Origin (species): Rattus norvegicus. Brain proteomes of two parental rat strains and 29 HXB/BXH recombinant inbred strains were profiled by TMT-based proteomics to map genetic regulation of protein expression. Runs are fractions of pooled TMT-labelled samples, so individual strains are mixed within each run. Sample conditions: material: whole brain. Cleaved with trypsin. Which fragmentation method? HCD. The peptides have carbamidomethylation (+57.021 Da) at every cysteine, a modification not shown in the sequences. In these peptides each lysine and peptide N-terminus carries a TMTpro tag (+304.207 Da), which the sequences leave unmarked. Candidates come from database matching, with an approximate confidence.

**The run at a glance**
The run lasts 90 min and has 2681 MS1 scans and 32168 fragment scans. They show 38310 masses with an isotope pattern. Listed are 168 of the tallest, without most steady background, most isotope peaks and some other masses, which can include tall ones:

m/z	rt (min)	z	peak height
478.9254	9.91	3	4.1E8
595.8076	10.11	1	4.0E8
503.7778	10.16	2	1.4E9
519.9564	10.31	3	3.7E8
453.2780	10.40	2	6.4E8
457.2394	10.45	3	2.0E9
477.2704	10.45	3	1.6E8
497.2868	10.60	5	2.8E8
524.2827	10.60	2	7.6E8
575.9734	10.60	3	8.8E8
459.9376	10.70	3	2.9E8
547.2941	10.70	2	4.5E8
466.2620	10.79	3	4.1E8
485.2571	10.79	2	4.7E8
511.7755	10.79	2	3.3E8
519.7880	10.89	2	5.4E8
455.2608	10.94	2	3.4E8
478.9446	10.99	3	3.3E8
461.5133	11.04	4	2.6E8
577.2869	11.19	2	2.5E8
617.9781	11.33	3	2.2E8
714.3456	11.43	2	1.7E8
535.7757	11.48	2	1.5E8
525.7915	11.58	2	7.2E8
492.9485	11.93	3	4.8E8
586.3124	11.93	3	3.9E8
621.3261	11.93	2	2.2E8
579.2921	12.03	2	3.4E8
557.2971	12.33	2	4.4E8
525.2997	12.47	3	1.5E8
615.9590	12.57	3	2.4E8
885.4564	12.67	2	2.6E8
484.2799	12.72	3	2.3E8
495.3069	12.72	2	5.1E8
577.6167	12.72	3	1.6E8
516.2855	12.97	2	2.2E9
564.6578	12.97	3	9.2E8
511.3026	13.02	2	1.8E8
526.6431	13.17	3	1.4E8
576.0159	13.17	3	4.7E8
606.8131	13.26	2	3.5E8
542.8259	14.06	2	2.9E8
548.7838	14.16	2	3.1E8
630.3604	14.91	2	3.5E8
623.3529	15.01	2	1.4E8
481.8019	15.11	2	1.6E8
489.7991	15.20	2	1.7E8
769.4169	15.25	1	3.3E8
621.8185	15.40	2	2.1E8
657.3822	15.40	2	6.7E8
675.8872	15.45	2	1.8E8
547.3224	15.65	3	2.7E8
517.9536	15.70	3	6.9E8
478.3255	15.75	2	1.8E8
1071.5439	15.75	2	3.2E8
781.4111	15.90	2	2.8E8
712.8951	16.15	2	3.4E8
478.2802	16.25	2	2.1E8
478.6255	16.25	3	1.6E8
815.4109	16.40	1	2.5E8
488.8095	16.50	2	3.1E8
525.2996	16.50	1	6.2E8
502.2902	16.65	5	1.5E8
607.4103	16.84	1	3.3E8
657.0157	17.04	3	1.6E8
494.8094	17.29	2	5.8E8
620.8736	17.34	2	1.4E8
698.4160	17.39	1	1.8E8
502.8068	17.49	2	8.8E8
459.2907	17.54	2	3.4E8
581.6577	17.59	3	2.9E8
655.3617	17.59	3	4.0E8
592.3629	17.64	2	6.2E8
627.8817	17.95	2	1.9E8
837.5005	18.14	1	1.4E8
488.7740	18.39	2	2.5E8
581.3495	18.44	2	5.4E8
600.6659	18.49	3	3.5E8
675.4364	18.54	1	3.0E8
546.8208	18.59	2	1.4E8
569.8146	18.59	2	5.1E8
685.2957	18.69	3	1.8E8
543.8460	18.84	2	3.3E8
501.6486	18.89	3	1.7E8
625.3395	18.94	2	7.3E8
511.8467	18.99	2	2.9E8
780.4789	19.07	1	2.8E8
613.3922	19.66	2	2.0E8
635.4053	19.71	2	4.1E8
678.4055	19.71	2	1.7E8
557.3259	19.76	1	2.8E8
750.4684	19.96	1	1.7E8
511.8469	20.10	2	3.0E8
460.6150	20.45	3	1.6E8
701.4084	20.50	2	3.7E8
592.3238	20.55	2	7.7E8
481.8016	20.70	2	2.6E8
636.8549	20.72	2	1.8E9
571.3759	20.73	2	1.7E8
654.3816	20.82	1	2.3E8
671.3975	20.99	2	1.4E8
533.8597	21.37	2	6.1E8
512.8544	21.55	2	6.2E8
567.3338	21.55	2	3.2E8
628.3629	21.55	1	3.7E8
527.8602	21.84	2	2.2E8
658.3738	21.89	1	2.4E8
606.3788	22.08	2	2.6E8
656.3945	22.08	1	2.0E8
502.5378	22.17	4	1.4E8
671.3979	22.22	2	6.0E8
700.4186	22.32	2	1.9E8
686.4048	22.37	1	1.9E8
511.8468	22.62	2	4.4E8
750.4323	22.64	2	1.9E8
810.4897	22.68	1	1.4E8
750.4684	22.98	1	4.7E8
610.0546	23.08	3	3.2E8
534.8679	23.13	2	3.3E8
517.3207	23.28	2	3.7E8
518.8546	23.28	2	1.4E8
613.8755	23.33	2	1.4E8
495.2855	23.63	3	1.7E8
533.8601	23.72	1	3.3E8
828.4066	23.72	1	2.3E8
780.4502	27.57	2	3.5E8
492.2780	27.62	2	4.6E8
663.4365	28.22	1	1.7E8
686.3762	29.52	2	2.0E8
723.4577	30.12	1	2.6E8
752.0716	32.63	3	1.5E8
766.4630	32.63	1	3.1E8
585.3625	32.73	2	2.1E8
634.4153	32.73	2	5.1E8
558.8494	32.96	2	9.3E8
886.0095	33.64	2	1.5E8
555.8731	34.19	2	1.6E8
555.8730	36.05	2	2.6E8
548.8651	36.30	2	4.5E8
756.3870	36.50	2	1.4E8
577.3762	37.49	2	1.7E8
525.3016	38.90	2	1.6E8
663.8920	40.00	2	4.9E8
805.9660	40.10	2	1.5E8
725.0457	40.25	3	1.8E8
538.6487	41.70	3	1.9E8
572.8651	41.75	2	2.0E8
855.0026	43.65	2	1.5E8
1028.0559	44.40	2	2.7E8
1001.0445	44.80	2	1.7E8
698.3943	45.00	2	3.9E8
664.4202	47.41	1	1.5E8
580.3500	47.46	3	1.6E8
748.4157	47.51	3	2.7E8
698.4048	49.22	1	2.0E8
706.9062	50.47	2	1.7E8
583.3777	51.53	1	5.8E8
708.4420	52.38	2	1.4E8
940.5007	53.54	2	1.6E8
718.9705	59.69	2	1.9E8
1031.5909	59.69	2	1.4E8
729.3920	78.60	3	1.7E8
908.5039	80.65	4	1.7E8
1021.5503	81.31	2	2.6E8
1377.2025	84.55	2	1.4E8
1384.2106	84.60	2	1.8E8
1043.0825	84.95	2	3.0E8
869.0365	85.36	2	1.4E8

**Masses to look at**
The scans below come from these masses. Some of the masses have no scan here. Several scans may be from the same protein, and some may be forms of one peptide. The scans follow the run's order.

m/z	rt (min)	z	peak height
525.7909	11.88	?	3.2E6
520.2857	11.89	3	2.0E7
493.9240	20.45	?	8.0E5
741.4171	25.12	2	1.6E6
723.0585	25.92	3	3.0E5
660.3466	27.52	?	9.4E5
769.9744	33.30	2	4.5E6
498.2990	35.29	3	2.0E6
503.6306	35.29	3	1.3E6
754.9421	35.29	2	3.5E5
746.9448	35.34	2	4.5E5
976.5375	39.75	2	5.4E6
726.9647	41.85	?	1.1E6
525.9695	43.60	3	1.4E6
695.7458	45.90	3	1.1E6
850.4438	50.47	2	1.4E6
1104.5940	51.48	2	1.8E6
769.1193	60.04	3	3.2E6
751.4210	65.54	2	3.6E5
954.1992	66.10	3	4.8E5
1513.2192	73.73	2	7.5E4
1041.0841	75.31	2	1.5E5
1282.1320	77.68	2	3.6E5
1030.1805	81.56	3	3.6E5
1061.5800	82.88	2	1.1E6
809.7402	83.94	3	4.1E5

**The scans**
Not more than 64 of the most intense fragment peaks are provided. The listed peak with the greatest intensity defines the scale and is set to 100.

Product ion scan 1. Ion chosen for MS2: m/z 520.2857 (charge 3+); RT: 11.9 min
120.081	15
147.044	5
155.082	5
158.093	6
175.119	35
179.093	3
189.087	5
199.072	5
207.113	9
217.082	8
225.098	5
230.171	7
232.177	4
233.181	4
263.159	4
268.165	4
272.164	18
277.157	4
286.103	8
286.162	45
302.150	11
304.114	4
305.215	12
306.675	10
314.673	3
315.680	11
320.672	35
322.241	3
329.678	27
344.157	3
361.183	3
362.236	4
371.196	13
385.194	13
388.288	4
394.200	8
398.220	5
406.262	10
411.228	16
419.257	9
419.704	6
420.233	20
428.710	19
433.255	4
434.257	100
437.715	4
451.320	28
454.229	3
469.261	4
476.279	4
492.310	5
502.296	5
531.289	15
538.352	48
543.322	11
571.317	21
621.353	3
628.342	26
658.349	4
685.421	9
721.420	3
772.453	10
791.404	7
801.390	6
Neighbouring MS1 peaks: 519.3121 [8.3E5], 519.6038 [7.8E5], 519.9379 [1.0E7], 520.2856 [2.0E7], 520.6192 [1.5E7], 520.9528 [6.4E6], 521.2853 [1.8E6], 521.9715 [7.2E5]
Leading candidate: EHSESFSK [confident]
Source protein: Serine/threonine-protein kinase MRCK beta (Cdc42bpb, Q7TT49)
Fragment annotation: 434.257: b1; 538.352: y2; 286.162: b2++; 320.672: b3-H2O++; 451.320: y1; 329.678: b3++; 571.317: b2; 428.710: b5-H2O++; 120.081: imm(F); 385.194: b4-H2O++; 305.215: cleaved tag; 543.322: a2; 772.453: y4; 406.262: a1; 685.421: y3; 286.103: internal SES-H2O; 394.200: b4++; 217.082: internal SE; 225.098: internal HS; 199.072: internal SE-H2O; 189.087: internal SE-CO; 658.349: b3; 304.114: internal SES; 437.715: b5++; 277.157: b2-H2O++

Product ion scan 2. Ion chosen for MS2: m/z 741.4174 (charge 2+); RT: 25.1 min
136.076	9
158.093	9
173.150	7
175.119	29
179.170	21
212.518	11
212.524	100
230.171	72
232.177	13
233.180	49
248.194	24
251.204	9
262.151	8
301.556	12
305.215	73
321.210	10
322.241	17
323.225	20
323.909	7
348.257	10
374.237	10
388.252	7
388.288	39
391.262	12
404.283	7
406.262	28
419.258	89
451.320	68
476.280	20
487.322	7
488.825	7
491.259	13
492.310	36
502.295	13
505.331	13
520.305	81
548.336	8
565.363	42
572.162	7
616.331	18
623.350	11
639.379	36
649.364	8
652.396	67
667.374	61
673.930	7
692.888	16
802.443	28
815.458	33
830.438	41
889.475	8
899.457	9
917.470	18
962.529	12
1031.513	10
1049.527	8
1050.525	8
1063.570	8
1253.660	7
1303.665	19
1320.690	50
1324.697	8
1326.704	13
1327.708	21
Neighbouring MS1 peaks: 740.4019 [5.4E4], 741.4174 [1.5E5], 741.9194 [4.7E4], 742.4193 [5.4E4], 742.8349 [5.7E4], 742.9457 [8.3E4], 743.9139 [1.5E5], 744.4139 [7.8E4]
Leading candidate: NTFYSNK [confident]
Source protein: Heat shock protein HSP 90-alpha (Hsp90aa1, P82995) (or a close relative)
Fragment annotation: 419.258: b1; 520.305: b2; 305.215: cleaved tag; 451.320: y1; 652.396: y3; 667.374: b3; 565.363: y2; 830.438: b4; 492.310: a2; 639.379: a3; 815.458: y4; 802.443: a4; 917.470: b5; 502.295: b2-H2O; 962.529: y5; 391.262: a1; 1031.513: b6; 136.076: imm(Y); 899.457: b5-H2O; 649.364: b3-H2O; 548.336: y2-NH3; 1063.570: y6; 889.475: a5

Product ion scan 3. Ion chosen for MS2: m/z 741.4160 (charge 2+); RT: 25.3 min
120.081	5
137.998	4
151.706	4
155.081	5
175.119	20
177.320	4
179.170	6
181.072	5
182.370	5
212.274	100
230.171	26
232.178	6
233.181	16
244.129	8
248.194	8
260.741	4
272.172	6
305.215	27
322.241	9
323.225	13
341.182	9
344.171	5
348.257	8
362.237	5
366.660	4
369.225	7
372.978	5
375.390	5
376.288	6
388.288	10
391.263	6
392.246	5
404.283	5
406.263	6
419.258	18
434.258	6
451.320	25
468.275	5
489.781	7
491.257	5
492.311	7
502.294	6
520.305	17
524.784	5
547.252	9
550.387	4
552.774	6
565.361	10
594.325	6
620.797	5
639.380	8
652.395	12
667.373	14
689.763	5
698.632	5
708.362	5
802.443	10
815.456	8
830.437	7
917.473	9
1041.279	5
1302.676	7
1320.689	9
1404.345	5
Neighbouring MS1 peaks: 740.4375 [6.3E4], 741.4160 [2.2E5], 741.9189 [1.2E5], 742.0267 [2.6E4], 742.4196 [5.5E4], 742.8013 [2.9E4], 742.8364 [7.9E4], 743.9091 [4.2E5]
Same precursor as scan 2 and at about the same time. Recurring here: scan 2's b2, b3, b4, b5, y1, y2, y3 and y4.
Leading candidate: NTFYSNK [confident]
Source protein: Heat shock protein HSP 90-alpha (Hsp90aa1, P82995) (or a close relative)
Fragment annotation: 305.215: cleaved tag; 451.320: y1; 419.258: b1; 520.305: b2; 667.373: b3; 652.395: y3; 802.443: a4; 565.361: y2; 917.473: b5; 639.380: a3; 815.456: y4; 830.437: b4; 492.311: a2; 502.294: b2-H2O; 391.263: a1; 120.081: imm(F)

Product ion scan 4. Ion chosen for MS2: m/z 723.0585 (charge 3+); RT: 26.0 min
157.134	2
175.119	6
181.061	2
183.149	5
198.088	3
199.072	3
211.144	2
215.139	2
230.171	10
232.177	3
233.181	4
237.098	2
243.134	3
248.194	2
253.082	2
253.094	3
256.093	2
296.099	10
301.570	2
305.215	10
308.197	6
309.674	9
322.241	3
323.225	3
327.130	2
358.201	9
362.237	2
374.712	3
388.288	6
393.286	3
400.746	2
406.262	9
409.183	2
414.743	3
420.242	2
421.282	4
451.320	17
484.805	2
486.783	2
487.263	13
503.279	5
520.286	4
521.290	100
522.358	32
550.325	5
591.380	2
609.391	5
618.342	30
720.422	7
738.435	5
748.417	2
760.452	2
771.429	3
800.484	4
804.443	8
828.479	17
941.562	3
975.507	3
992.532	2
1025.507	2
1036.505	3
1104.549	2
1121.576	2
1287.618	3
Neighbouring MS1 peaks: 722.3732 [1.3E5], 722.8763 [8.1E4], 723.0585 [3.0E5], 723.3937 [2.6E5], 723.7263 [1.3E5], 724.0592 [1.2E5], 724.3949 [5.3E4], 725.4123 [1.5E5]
Leading candidate: AAACRSM[Oxidation]ASLLPGLLCR [unlikely]
Source protein: Uncharacterized protein RGD1307907_predicted (Tmem87b, A6HQ39), if the peptide is right
Fragment annotation: 618.342: y5; 828.479: y7; 305.215: cleaved tag; 358.201: y6++; 309.674: y5++; 175.119: y1; 550.325: y10++; 941.562: y8; 414.743: y7++

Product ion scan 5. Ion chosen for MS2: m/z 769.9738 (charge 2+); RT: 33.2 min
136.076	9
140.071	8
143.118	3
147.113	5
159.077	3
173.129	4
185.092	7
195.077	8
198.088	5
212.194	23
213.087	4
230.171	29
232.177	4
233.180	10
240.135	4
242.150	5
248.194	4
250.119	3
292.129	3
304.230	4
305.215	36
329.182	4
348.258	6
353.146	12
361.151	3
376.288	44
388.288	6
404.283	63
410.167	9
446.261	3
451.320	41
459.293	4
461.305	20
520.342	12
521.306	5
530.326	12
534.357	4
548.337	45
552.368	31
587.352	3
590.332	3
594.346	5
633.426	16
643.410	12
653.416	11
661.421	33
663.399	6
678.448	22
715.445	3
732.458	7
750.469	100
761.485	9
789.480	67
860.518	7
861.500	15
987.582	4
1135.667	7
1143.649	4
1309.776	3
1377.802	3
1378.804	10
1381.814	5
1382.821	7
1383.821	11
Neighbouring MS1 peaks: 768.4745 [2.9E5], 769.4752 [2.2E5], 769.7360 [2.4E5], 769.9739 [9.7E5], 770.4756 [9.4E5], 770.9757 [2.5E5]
Leading candidate: VGSLQPTTK [confident]
Source protein: Leucine-rich repeat-containing protein 7 (Lrrc7, P70587)
Fragment annotation: 750.469: y4; 789.480: b5; 404.283: b1; 548.337: b3; 376.288: a1; 451.320: y1; 305.215: cleaved tag; 661.421: b4; 552.368: y2; 461.305: b2; 633.426: a4; 861.500: y5-NH3; 530.326: b3-H2O; 520.342: a3; 643.410: b4-H2O; 653.416: y3; 761.485: a5; 1135.667: y8; 732.458: y4-H2O; 860.518: y5-H2O; 242.150: internal LQ; 534.357: y2-H2O; 329.182: internal SLQ; 987.582: b7

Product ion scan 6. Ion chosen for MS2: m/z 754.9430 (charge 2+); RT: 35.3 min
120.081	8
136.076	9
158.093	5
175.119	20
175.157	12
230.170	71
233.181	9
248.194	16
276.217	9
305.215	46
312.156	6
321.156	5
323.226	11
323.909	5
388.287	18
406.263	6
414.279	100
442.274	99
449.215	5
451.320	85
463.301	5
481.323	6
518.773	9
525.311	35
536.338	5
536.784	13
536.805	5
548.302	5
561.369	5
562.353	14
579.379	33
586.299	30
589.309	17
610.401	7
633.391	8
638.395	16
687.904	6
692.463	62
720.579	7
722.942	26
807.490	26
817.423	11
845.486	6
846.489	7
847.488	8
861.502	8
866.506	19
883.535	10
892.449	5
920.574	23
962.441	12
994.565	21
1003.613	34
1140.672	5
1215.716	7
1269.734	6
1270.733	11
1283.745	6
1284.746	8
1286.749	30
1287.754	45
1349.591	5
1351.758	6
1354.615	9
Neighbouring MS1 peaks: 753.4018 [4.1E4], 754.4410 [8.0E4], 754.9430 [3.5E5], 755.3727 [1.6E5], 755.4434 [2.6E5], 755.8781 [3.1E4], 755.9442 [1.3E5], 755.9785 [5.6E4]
Leading candidate: HM[Oxidation]LDLQK [confident]
Source protein: Endophilin-B2 (Sh3glb2, Q5PPJ9)
Fragment annotation: 414.279: a1; 442.274: b1; 451.320: y1; 692.463: y3; 305.215: cleaved tag; 525.311: b2-CH4SO; 1003.613: y6-CH4SO; 579.379: y2; 807.490: y4; 722.942: precursor-CH4SO++; 920.574: y5; 994.565: b6-CH4SO; 866.506: b5-CH4SO; 589.309: b2; 638.395: b3-CH4SO; 562.353: y2-NH3; 817.423: b4; 561.369: y2-H2O

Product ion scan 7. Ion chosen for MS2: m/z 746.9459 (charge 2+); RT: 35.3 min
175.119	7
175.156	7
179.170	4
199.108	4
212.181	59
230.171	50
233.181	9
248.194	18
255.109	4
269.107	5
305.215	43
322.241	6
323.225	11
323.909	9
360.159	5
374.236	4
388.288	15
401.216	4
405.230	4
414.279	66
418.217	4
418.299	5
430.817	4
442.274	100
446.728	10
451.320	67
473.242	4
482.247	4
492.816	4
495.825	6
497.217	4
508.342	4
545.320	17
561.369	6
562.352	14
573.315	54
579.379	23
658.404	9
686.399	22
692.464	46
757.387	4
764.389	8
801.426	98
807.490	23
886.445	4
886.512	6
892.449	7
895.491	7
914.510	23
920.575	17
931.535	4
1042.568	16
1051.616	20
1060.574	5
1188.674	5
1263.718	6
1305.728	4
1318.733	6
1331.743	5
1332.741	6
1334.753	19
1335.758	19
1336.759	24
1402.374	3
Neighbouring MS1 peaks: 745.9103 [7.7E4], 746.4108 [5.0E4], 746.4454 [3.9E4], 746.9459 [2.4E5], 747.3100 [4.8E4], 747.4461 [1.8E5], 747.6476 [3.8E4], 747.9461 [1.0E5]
Relative to scan 6, the neutral mass is about 15.99 Da lighter. The peaks in common include scan 6's b1, y1, y2, y3, y4 and y5. Shifted by that mass: that scan's b2 to 573.315, b4 to 801.426.
Leading candidate: HMLDLQK [confident]
Source protein: Endophilin-B2 (Sh3glb2, Q5PPJ9)
Fragment annotation: 442.274: b1; 801.426: b4; 451.320: y1; 414.279: a1; 573.315: b2; 692.464: y3; 305.215: cleaved tag; 807.490: y4; 914.510: b5; 579.379: y2; 686.399: b3; 1051.616: y6; 920.575: y5; 545.320: a2; 1042.568: b6; 562.352: y2-NH3; 658.404: a3; 561.369: y2-H2O; 886.512: a5; 360.159: internal MLD; 473.242: internal MLDL; 401.216: b4++

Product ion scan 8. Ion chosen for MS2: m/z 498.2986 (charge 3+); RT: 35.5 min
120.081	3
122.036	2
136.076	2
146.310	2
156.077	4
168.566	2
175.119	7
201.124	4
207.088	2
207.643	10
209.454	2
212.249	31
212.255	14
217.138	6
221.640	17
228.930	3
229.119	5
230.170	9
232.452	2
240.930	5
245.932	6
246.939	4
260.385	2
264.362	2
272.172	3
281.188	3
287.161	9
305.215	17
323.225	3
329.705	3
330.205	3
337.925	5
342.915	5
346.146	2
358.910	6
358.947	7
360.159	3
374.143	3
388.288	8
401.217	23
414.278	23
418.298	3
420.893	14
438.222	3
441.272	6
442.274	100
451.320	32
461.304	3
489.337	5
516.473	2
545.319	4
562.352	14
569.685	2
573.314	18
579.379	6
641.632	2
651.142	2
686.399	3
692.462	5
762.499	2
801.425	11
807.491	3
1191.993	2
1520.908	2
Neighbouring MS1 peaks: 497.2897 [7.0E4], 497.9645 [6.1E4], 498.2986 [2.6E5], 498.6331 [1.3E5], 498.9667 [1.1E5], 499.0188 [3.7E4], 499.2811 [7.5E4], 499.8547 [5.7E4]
The same neutral mass as scan 7, in a different charge state and at about the same time. Shared peaks include that scan's b2, b3, b4, b4++, y1, y2, y3 and y4.
Leading candidate: HMLDLQK [confident]
Source protein: Endophilin-B2 (Sh3glb2, Q5PPJ9)
Fragment annotation: 442.274: b1; 451.320: y1; 401.217: b4++; 414.278: a1; 573.314: b2; 221.640: b1++; 305.215: cleaved tag; 562.352: y2-NH3; 801.425: b4; 287.161: b2++; 579.379: y2; 692.462: y3; 229.119: internal LD; 201.124: internal LD-CO; 545.319: a2; 686.399: b3; 360.159: internal MLD; 807.491: y4

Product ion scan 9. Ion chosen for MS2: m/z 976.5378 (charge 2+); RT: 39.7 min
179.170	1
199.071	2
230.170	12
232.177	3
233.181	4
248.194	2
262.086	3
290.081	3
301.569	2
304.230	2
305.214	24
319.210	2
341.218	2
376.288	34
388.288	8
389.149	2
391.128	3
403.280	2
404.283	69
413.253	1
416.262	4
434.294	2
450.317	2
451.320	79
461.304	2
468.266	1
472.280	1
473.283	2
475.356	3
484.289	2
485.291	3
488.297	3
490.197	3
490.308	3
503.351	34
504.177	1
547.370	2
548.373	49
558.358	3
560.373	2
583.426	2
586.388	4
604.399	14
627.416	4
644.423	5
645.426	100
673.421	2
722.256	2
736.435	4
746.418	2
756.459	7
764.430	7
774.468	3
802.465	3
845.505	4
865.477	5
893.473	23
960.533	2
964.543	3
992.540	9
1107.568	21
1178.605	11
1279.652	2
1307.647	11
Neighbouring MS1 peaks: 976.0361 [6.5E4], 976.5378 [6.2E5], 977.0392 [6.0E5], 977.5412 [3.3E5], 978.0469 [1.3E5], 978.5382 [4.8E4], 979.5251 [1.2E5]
Leading candidate: VVTCEVDAEPPK [confident]
Source protein: Catechol-O-methyltransferase domain containing 1 (Predicted), isoform CRA_b (Comtd1_predicted, A6KKT6)
Fragment annotation: 645.426: y3; 451.320: y1; 404.283: b1; 548.373: y2; 503.351: b2; 376.288: a1; 305.214: cleaved tag; 893.473: b5; 1107.568: b7; 604.399: b3; 1178.605: b8; 1307.647: b9; 992.540: b6; 756.459: y4-H2O; 764.430: b4; 865.477: a5; 627.416: y3-H2O; 586.388: b3-H2O; 736.435: a4; 845.505: y5; 490.197: internal VTCE; 964.543: a6; 475.356: a2; 262.086: internal TC; 391.128: internal TCE; 290.081: internal CE; 774.468: y4; 746.418: b4-H2O; 389.149: internal CEV; 960.533: y6; 1279.652: a9; 434.294: y1-NH3; 504.177: internal CEVD

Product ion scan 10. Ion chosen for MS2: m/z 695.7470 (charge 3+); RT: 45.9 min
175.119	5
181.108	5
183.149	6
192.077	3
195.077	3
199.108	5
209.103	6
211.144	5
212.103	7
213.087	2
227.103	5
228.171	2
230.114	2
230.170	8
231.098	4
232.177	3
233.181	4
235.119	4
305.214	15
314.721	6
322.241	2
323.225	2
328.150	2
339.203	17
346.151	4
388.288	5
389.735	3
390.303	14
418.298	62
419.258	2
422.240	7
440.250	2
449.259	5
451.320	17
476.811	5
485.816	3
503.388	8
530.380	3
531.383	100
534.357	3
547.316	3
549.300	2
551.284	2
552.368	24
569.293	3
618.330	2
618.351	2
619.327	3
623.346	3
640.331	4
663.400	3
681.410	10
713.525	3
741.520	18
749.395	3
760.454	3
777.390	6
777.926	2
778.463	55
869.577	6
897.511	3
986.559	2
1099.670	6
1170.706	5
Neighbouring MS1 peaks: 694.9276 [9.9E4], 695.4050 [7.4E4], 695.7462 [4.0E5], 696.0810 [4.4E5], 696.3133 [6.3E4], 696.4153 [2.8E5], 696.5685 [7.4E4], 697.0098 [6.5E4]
Leading candidate: LIPLQTEAHPETK [confident]
Source protein: Leucine-rich repeat-containing protein 7 (Lrrc7, P70587)
Fragment annotation: 531.383: b2; 418.298: b1; 778.463: y4; 552.368: y2; 741.520: b4; 339.203: internal PLQ; 451.320: y1; 305.214: cleaved tag; 390.303: a1; 681.410: y3; 503.388: a2; 212.103: internal QT-H2O; 209.103: internal AH; 1099.670: b7; 183.149: internal IP-CO; 869.577: b5; 199.108: internal PE-CO; 211.144: internal IP; 181.108: internal AH-CO; 449.259: y5-H2O++; 1170.706: b8; 227.103: internal PE; 231.098: internal TE; 640.331: internal PLQTEA; 235.119: internal HP; 389.735: y4++; 663.400: y3-H2O; 534.357: y2-H2O; 713.525: a4; 897.511: y5-H2O; 569.293: internal PLQTE; 760.454: y4-H2O; 777.926: y11++; 213.087: internal TE-H2O; 328.150: internal PET; 230.114: internal QT; 549.300: y7-H2O++; 440.250: internal PLQT; 986.559: y6

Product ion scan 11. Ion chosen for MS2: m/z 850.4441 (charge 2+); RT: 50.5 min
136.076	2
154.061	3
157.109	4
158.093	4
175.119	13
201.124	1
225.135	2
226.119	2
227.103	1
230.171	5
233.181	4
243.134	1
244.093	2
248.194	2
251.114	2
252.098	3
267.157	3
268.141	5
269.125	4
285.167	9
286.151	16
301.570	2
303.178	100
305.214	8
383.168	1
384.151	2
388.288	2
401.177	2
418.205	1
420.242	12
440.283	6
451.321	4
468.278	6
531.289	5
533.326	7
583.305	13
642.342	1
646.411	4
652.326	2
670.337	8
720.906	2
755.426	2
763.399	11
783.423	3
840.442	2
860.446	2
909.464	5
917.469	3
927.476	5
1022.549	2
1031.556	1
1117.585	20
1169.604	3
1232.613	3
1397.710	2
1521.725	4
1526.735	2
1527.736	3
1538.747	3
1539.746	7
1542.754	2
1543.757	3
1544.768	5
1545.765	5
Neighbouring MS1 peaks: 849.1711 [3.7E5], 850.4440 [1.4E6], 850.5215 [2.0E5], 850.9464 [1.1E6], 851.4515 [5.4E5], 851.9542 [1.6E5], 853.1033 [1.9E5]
Leading candidate: YDSLGSLELDQR [confident]
Source protein: RAC-beta serine/threonine-protein kinase (Akt2, P47197)
Fragment annotation: 303.178: y2; 1117.585: y10; 286.151: y2-NH3; 583.305: b2; 175.119: y1; 285.167: y2-H2O; 670.337: b3; 305.214: cleaved tag; 440.283: a1; 468.278: b1; 531.289: y4; 927.476: b6; 909.464: b6-H2O; 158.093: y1-NH3; 157.109: y1-H2O; 1232.613: y11; 783.423: b4; 1169.604: b8; 917.469: y8; 860.446: y7; 652.326: b3-H2O; 1397.710: b10; 755.426: a4; 1022.549: b7-H2O; 136.076: imm(Y); 244.093: internal DQ; 840.442: b5; 401.177: y3-NH3; 642.342: a3; 418.205: y3; 243.134: internal LE; 201.124: internal SL

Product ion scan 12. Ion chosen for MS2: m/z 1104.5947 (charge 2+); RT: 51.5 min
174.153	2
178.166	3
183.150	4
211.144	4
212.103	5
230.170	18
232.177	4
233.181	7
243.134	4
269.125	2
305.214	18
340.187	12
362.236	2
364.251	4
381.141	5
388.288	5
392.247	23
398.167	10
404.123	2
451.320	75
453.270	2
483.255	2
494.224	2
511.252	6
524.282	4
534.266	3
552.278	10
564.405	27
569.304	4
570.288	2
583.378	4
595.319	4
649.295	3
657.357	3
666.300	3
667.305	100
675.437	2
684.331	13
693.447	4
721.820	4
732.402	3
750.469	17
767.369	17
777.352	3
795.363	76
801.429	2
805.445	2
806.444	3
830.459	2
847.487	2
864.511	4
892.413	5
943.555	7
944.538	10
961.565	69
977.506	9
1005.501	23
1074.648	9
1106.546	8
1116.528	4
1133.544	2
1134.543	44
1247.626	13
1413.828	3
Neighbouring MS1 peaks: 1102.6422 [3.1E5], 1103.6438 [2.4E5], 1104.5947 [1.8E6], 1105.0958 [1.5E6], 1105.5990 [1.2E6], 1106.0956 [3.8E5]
Leading candidate: SCDQPLEIPNGEIK [confident]
Source protein: Complement factor H (Cfh, Q91YB6)
Fragment annotation: 667.305: b3; 795.363: b4; 451.320: y1; 961.565: y6; 1134.543: b7; 564.405: y2; 1005.501: b6; 392.247: b1; 305.214: cleaved tag; 750.469: y4; 767.369: a4; 1247.626: b8; 340.187: internal PLE; 398.167: internal PNGE; 944.538: y6-NH3; 552.278: b2; 977.506: a6; 1074.648: y7; 1106.546: a7; 943.555: y6-H2O; 511.252: internal PNGEI; 892.413: b5; 212.103: internal PN; 864.511: y5; 524.282: a2; 693.447: y3; 364.251: a1; 183.150: internal PL-CO; 1116.528: b7-H2O; 211.144: internal PL; 243.134: internal LE; 649.295: b3-H2O; 777.352: b4-H2O; 1413.828: y10; 534.266: b2-H2O; 453.270: internal PLEI; 269.125: internal PNG; 675.437: y3-H2O; 404.123: internal CDQ; 847.487: y5-NH3

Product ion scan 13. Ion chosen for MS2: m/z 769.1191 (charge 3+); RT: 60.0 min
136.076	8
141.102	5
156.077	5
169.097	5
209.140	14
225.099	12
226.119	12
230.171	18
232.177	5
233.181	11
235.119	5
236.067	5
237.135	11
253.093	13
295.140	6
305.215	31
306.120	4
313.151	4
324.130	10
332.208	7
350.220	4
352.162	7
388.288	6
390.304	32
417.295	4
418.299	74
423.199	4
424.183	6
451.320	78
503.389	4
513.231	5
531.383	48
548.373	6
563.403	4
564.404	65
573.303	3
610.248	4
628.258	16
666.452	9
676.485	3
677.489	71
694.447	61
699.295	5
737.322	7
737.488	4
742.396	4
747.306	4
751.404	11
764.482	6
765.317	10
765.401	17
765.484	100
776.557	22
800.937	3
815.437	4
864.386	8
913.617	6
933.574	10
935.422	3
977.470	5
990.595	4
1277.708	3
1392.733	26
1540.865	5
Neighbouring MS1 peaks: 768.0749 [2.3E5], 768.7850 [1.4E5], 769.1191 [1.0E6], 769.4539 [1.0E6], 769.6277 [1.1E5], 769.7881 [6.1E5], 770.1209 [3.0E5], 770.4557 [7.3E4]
Leading candidate: ILYAPAGSEADHVILK [confident]
Source protein: ATP-binding cassette sub-family A member 2 (Abca2, Q9ESR9)
Fragment annotation: 765.484: b4; 451.320: y1; 418.299: b1; 677.489: y3; 564.404: y2; 694.447: b3; 531.383: b2; 390.304: a1; 305.215: cleaved tag; 1392.733: b11; 776.557: y4; 765.401: b12++; 209.140: internal HV-CO; 253.093: internal DH; 226.119: internal PAG; 225.099: internal DH-CO; 237.135: internal HV; 933.574: b6; 324.130: internal ADH; 666.452: a3; 136.076: imm(Y); 352.162: internal DHV; 913.617: y5; 169.097: internal AP; 513.231: internal PAGSEA; 141.102: internal AP-CO; 1540.865: y12; 990.595: b7; 313.151: internal PAGS; 350.220: internal HVI; 737.488: a4; 503.389: a2; 423.199: internal ADHV; 1277.708: b10

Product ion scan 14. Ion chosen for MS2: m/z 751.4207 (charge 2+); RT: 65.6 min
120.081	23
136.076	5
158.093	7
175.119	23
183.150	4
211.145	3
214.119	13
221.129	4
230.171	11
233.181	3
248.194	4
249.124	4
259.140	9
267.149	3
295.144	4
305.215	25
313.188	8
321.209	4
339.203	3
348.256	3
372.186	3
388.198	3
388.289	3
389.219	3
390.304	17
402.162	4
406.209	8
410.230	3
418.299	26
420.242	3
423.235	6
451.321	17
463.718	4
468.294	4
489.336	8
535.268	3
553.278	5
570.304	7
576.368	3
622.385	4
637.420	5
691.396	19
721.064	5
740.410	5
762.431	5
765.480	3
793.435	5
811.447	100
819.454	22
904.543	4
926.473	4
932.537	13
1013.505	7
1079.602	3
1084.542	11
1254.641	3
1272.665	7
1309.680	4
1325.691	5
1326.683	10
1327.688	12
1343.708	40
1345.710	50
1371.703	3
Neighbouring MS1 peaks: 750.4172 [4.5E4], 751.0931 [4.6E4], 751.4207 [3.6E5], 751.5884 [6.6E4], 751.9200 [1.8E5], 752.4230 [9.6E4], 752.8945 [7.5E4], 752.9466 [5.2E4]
Leading candidate: LASDAGIFFTR [confident]
Source protein: Endophilin-B2 (Sh3glb2, Q5PPJ9)
Fragment annotation: 811.447: y7; 418.299: b1; 305.215: cleaved tag; 175.119: y1; 120.081: imm(F); 819.454: b6; 691.396: b4; 390.304: a1; 932.537: b7; 1084.542: y10; 259.140: y2-NH3; 489.336: b2; 406.209: y3-NH3; 158.093: y1-NH3; 570.304: y4; 1013.505: y9; 423.235: y3; 762.431: b5; 553.278: y4-NH3; 793.435: y7-H2O; 740.410: y6; 249.124: internal FT; 904.543: a7; 926.473: y8; 221.129: internal FT-CO; 295.144: internal FF; 267.149: internal FF-CO; 389.219: internal AGIF; 576.368: b3; 1079.602: b8

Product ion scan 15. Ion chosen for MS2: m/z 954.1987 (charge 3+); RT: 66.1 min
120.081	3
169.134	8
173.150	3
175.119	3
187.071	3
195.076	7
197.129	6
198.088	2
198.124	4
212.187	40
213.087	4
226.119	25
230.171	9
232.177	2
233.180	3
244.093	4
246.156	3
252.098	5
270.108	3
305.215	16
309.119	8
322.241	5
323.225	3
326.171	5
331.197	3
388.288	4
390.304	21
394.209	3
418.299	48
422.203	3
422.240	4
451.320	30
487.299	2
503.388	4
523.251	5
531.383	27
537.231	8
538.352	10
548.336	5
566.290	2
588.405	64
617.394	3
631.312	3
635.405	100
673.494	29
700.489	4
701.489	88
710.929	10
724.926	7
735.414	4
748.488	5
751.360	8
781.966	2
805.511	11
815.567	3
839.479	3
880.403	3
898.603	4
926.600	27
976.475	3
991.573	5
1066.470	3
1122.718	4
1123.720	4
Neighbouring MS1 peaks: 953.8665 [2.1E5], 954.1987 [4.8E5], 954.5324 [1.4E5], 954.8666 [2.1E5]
Leading candidate: LLGLPQPVEM[Oxidation]GGLDEGEGLPSK [probable]
Source protein: protein-tyrosine-phosphatase (Ptpn5, A0A0G2QC31)
Fragment annotation: 635.405: y3; 701.489: b4; 588.405: b3; 418.299: b1; 451.320: y1; 673.494: a4; 531.383: b2; 926.600: b6; 226.119: internal PQ; 390.304: a1; 305.215: cleaved tag; 805.511: y5; 538.352: y2; 169.134: internal PV-CO; 197.129: internal PV; 991.573: y7; 326.171: internal PVE; 748.488: y4; 898.603: a6; 1123.720: b8 13C; 422.240: internal PQPV; 244.093: internal GEG; 503.388: a2; 1122.718: b8; 198.124: internal PQ-CO; 187.071: internal EG; 617.394: y3-H2O

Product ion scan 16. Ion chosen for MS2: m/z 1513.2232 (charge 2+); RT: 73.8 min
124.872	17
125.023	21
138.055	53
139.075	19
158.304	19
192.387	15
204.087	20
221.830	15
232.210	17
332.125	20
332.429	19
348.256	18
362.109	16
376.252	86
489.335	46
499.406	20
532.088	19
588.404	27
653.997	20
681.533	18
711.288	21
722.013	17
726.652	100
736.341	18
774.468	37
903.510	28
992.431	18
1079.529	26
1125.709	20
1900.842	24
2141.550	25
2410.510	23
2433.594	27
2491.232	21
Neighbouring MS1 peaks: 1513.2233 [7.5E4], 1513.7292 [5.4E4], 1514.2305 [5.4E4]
Leading candidate: ALVADEPEDLDTEDEGLISFEEER [probable]
Source protein: ATP-binding cassette sub-family A member 2 (Abca2, Q9ESR9)
Fragment annotation: 376.252: b1; 489.335: b2; 774.468: b5; 903.510: b6; 588.404: b3; 1079.529: y9; 348.256: a1

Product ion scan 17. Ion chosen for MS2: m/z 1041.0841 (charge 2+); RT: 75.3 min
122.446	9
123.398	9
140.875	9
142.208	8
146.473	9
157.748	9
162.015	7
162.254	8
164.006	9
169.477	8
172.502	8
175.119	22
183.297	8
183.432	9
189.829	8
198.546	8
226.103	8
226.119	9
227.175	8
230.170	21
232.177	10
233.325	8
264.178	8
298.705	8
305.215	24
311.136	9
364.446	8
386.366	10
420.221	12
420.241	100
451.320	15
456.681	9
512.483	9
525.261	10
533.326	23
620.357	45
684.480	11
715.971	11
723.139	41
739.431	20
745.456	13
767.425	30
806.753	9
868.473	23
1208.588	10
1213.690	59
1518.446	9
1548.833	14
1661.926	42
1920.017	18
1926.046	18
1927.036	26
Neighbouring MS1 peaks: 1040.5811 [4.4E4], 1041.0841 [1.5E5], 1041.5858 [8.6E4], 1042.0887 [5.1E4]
Leading candidate: DLSFTPNGSLILVSASR [confident]
Source protein: WD repeat and SOCS box-containing protein 2 (Wsb2, A6J1N7)
Fragment annotation: 420.241: b1; 1213.690: y12; 620.357: b3; 767.425: b4; 305.215: cleaved tag; 868.473: b5; 533.326: b2; 175.119: y1; 739.431: a4; 1548.833: y15; 745.456: y7; 420.221: y4; 227.175: internal LI

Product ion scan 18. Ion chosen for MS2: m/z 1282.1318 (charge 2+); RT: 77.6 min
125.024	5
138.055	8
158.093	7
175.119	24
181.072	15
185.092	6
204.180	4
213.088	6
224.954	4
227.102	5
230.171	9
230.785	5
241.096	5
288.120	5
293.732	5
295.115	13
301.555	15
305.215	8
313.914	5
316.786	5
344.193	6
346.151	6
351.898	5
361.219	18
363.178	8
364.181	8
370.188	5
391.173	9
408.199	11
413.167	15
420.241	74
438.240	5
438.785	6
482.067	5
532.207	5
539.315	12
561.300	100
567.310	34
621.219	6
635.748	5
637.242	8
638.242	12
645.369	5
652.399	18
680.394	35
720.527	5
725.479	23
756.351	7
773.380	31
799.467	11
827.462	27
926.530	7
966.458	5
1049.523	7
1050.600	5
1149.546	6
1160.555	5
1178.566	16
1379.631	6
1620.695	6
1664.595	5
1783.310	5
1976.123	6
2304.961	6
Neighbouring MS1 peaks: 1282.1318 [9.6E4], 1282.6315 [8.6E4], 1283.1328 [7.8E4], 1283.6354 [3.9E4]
Leading candidate: DFLFVNTEDEYIPDAESVR [confident]
Source protein: ubiquitinyl hydrolase 1 (Usp31, D3ZU27)
Fragment annotation: 561.300: y5; 420.241: b1; 680.394: b3; 567.310: b2; 773.380: y7; 827.462: b4; 175.119: y1; 652.399: a3; 361.219: y3; 1178.566: y10; 413.167: internal PDAE; 539.315: a2; 799.467: a4; 305.215: cleaved tag; 926.530: b5; 1049.523: y9; 756.351: y7-NH3; 158.093: y1-NH3; 344.193: y3-NH3; 213.088: internal PD; 1620.695: y14-NH3; 185.092: internal PD-CO; 288.120: internal AES; 1160.555: y10-H2O

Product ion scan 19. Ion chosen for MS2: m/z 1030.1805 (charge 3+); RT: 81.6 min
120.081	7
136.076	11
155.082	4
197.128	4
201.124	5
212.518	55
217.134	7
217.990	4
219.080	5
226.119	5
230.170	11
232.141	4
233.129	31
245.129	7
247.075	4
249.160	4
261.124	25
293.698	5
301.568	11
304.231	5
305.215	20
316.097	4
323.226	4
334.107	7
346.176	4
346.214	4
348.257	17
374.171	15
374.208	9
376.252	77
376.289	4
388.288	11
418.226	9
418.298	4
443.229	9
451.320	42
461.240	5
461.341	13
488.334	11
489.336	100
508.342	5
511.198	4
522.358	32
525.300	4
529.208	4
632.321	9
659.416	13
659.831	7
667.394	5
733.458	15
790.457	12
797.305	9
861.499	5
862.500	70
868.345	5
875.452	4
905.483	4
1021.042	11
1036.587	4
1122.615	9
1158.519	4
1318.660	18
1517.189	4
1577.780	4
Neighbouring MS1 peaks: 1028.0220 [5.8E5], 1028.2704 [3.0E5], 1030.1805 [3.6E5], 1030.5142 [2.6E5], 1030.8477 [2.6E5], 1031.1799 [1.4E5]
Leading candidate: AIPFEPYISMDAMPGMQDMHAK [confident]
Source protein: NIPA-like domain containing 3 (Nipal3, A0A8I5YC77)
Fragment annotation: 489.336: b2; 376.252: b1; 862.500: b5; 451.320: y1; 522.358: y2; 233.129: internal PY-CO; 261.124: internal PY; 305.215: cleaved tag; 1318.660: y9; 348.257: a1; 733.458: b4; 374.171: internal PFE; 461.341: a2; 659.416: y3; 790.457: y4; 136.076: imm(Y); 1122.615: b7; 374.208: internal PYI; 217.134: internal PF-CO; 120.081: imm(F); 334.107: internal SMD; 245.129: internal PF; 659.831: y9++; 219.080: internal SM; 461.240: internal PYIS; 201.124: internal IS; 529.208: internal PGMQD; 155.082: internal PG; 247.075: internal MD; 905.483: y5; 316.097: internal SMD-H2O

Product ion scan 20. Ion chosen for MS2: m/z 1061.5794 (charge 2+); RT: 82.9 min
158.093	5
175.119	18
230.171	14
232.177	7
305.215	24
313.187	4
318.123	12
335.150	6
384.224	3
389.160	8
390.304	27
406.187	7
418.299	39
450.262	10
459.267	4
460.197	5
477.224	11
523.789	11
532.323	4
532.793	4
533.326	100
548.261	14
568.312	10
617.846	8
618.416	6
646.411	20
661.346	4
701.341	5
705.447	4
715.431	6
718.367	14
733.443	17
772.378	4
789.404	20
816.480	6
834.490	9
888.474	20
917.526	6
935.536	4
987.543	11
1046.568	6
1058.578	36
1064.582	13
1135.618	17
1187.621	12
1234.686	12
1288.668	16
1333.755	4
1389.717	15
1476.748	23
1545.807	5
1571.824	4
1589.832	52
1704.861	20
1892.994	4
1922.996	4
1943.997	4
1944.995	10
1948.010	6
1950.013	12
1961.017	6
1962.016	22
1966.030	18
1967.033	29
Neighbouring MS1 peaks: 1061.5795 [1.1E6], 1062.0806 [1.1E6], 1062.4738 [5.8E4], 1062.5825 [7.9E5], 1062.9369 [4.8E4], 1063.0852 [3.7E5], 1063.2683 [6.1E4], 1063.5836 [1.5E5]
Leading candidate: LDLSTTEAVVAGIAAACR [confident]
Source protein: Trifunctional purine biosynthetic protein adenosine-3 (Gart, A6JLG8)
Fragment annotation: 533.326: b2; 1589.832: y16; 418.299: b1; 1058.578: y11; 390.304: a1; 305.215: cleaved tag; 1476.748: y15; 646.411: b3; 789.404: y8; 888.474: y9; 1704.861: y17; 175.119: y1; 733.443: b4; 1135.618: b8; 1288.668: y13; 1389.717: y14; 718.367: y7; 548.261: y5; 1064.582: b7; 1187.621: y12; 318.123: y2-NH3; 1234.686: b9; 987.543: y10; 477.224: y4; 834.490: b5; 389.160: y3-NH3; 406.187: y3; 816.480: b5-H2O; 917.526: b6-H2O; 618.416: a3; 1046.568: b7-H2O; 335.150: y2; 715.431: b4-H2O; 460.197: y4-NH3; 701.341: y7-NH3; 158.093: y1-NH3; 1571.824: y16-H2O; 661.346: y6; 935.536: b6; 313.187: internal AGIA; 772.378: y8-NH3; 705.447: a4; 1333.755: b10

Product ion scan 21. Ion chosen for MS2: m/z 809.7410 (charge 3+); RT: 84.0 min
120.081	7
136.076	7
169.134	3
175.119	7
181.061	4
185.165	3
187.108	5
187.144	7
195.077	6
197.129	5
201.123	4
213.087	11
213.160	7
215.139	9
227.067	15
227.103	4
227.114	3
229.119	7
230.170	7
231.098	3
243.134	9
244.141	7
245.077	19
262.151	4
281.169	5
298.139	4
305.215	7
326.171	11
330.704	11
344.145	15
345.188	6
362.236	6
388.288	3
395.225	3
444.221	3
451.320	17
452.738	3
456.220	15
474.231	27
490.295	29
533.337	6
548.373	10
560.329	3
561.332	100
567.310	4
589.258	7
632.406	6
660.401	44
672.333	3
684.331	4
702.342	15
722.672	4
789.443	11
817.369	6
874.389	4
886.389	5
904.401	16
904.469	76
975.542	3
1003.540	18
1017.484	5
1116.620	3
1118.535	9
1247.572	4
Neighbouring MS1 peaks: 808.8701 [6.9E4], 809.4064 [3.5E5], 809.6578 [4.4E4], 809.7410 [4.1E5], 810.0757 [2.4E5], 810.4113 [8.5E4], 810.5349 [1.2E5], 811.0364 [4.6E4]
Leading candidate: GQAVEDVLETLSDIDEM[Oxidation]SR [probable]
Source protein: Integrator complex subunit 1 (Ints1, F1M8D7)
Fragment annotation: 561.332: b3; 904.469: b6; 660.401: b4; 490.295: b2; 474.231: y4-CH4SO; 245.077: internal ED; 1003.540: b7; 904.401: y8-CH4SO; 344.145: internal VED; 702.342: y6-CH4SO; 227.067: internal ED-H2O; 789.443: b5; 213.087: internal ET-H2O; 1118.535: y10-CH4SO; 243.134: internal LE; 215.139: internal TL; 305.215: cleaved tag; 175.119: y1; 213.160: internal VL; 187.144: internal TL-CO; 229.119: internal VE; 244.141: y2-H2O; 589.258: y5-CH4SO; 345.188: y3-CH4SO; 632.406: a4; 817.369: y7-CH4SO; 362.236: b1; 533.337: a3; 197.129: internal TL-H2O; 1017.484: y9-CH4SO; 262.151: y2; 201.123: internal LS; 1247.572: y11-CH4SO; 975.542: a7; 185.165: internal VL-CO; 1116.620: b8; 231.098: internal ET

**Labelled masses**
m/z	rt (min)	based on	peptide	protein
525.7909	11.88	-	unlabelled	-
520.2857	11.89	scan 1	EHSESFSK	Cdc42bpb
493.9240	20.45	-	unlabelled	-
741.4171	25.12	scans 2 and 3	NTFYSNK	Hsp90aa1 (or a close relative)
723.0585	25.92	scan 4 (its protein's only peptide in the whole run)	AAACRSM[Oxidation]ASLLPGLLCR (only a guess)	Tmem87b, if the peptide is right (rests on one peptide)
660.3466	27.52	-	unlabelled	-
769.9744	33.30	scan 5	VGSLQPTTK	Lrrc7
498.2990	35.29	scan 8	HMLDLQK	Sh3glb2
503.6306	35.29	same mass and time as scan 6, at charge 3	HM[Oxidation]LDLQK	Sh3glb2
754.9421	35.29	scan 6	HM[Oxidation]LDLQK	Sh3glb2
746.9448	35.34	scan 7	HMLDLQK	Sh3glb2
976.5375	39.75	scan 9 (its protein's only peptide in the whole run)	VVTCEVDAEPPK	Catechol-O-methyltransferase domain containing 1 (Predicted), isoform CRA_b (A6KKT6) (rests on one peptide)
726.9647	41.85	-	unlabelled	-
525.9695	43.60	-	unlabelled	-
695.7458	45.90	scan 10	LIPLQTEAHPETK	Lrrc7
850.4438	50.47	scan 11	YDSLGSLELDQR	Akt2
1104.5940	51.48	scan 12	SCDQPLEIPNGEIK	Cfh
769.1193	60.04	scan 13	ILYAPAGSEADHVILK	Abca2
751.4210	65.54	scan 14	LASDAGIFFTR	Sh3glb2
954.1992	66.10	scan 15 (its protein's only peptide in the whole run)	LLGLPQPVEM[Oxidation]GGLDEGEGLPSK	Ptpn5 (rests on one peptide)
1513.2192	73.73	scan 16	ALVADEPEDLDTEDEGLISFEEER	Abca2
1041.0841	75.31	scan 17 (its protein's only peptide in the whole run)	DLSFTPNGSLILVSASR	Wsb2 (rests on one peptide)
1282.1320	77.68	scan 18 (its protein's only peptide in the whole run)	DFLFVNTEDEYIPDAESVR	Usp31 (rests on one peptide)
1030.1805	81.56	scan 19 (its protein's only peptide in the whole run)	AIPFEPYISMDAMPGMQDMHAK	Nipal3 (rests on one peptide)
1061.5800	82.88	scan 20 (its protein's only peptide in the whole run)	LDLSTTEAVVAGIAAACR	Gart (rests on one peptide)
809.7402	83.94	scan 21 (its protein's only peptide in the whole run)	GQAVEDVLETLSDIDEM[Oxidation]SR	Ints1 (rests on one peptide)

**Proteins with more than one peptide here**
- Scans 5 and 10: 2 peptides of Leucine-rich repeat-containing protein 7 (Lrrc7, P70587). These scans cover residues 406-418 and 706-714 of its 1490 residues.
- Scans 6, 7, 8 and 14: 2 peptides of Endophilin-B2 (Sh3glb2, Q5PPJ9). These scans cover residues 8-18 and 274-280 of its 404 residues.
- Scans 13 and 16: 2 peptides of ATP-binding cassette sub-family A member 2 (Abca2, Q9ESR9). These scans cover residues 459-474 and 2400-2423 of its 2434 residues.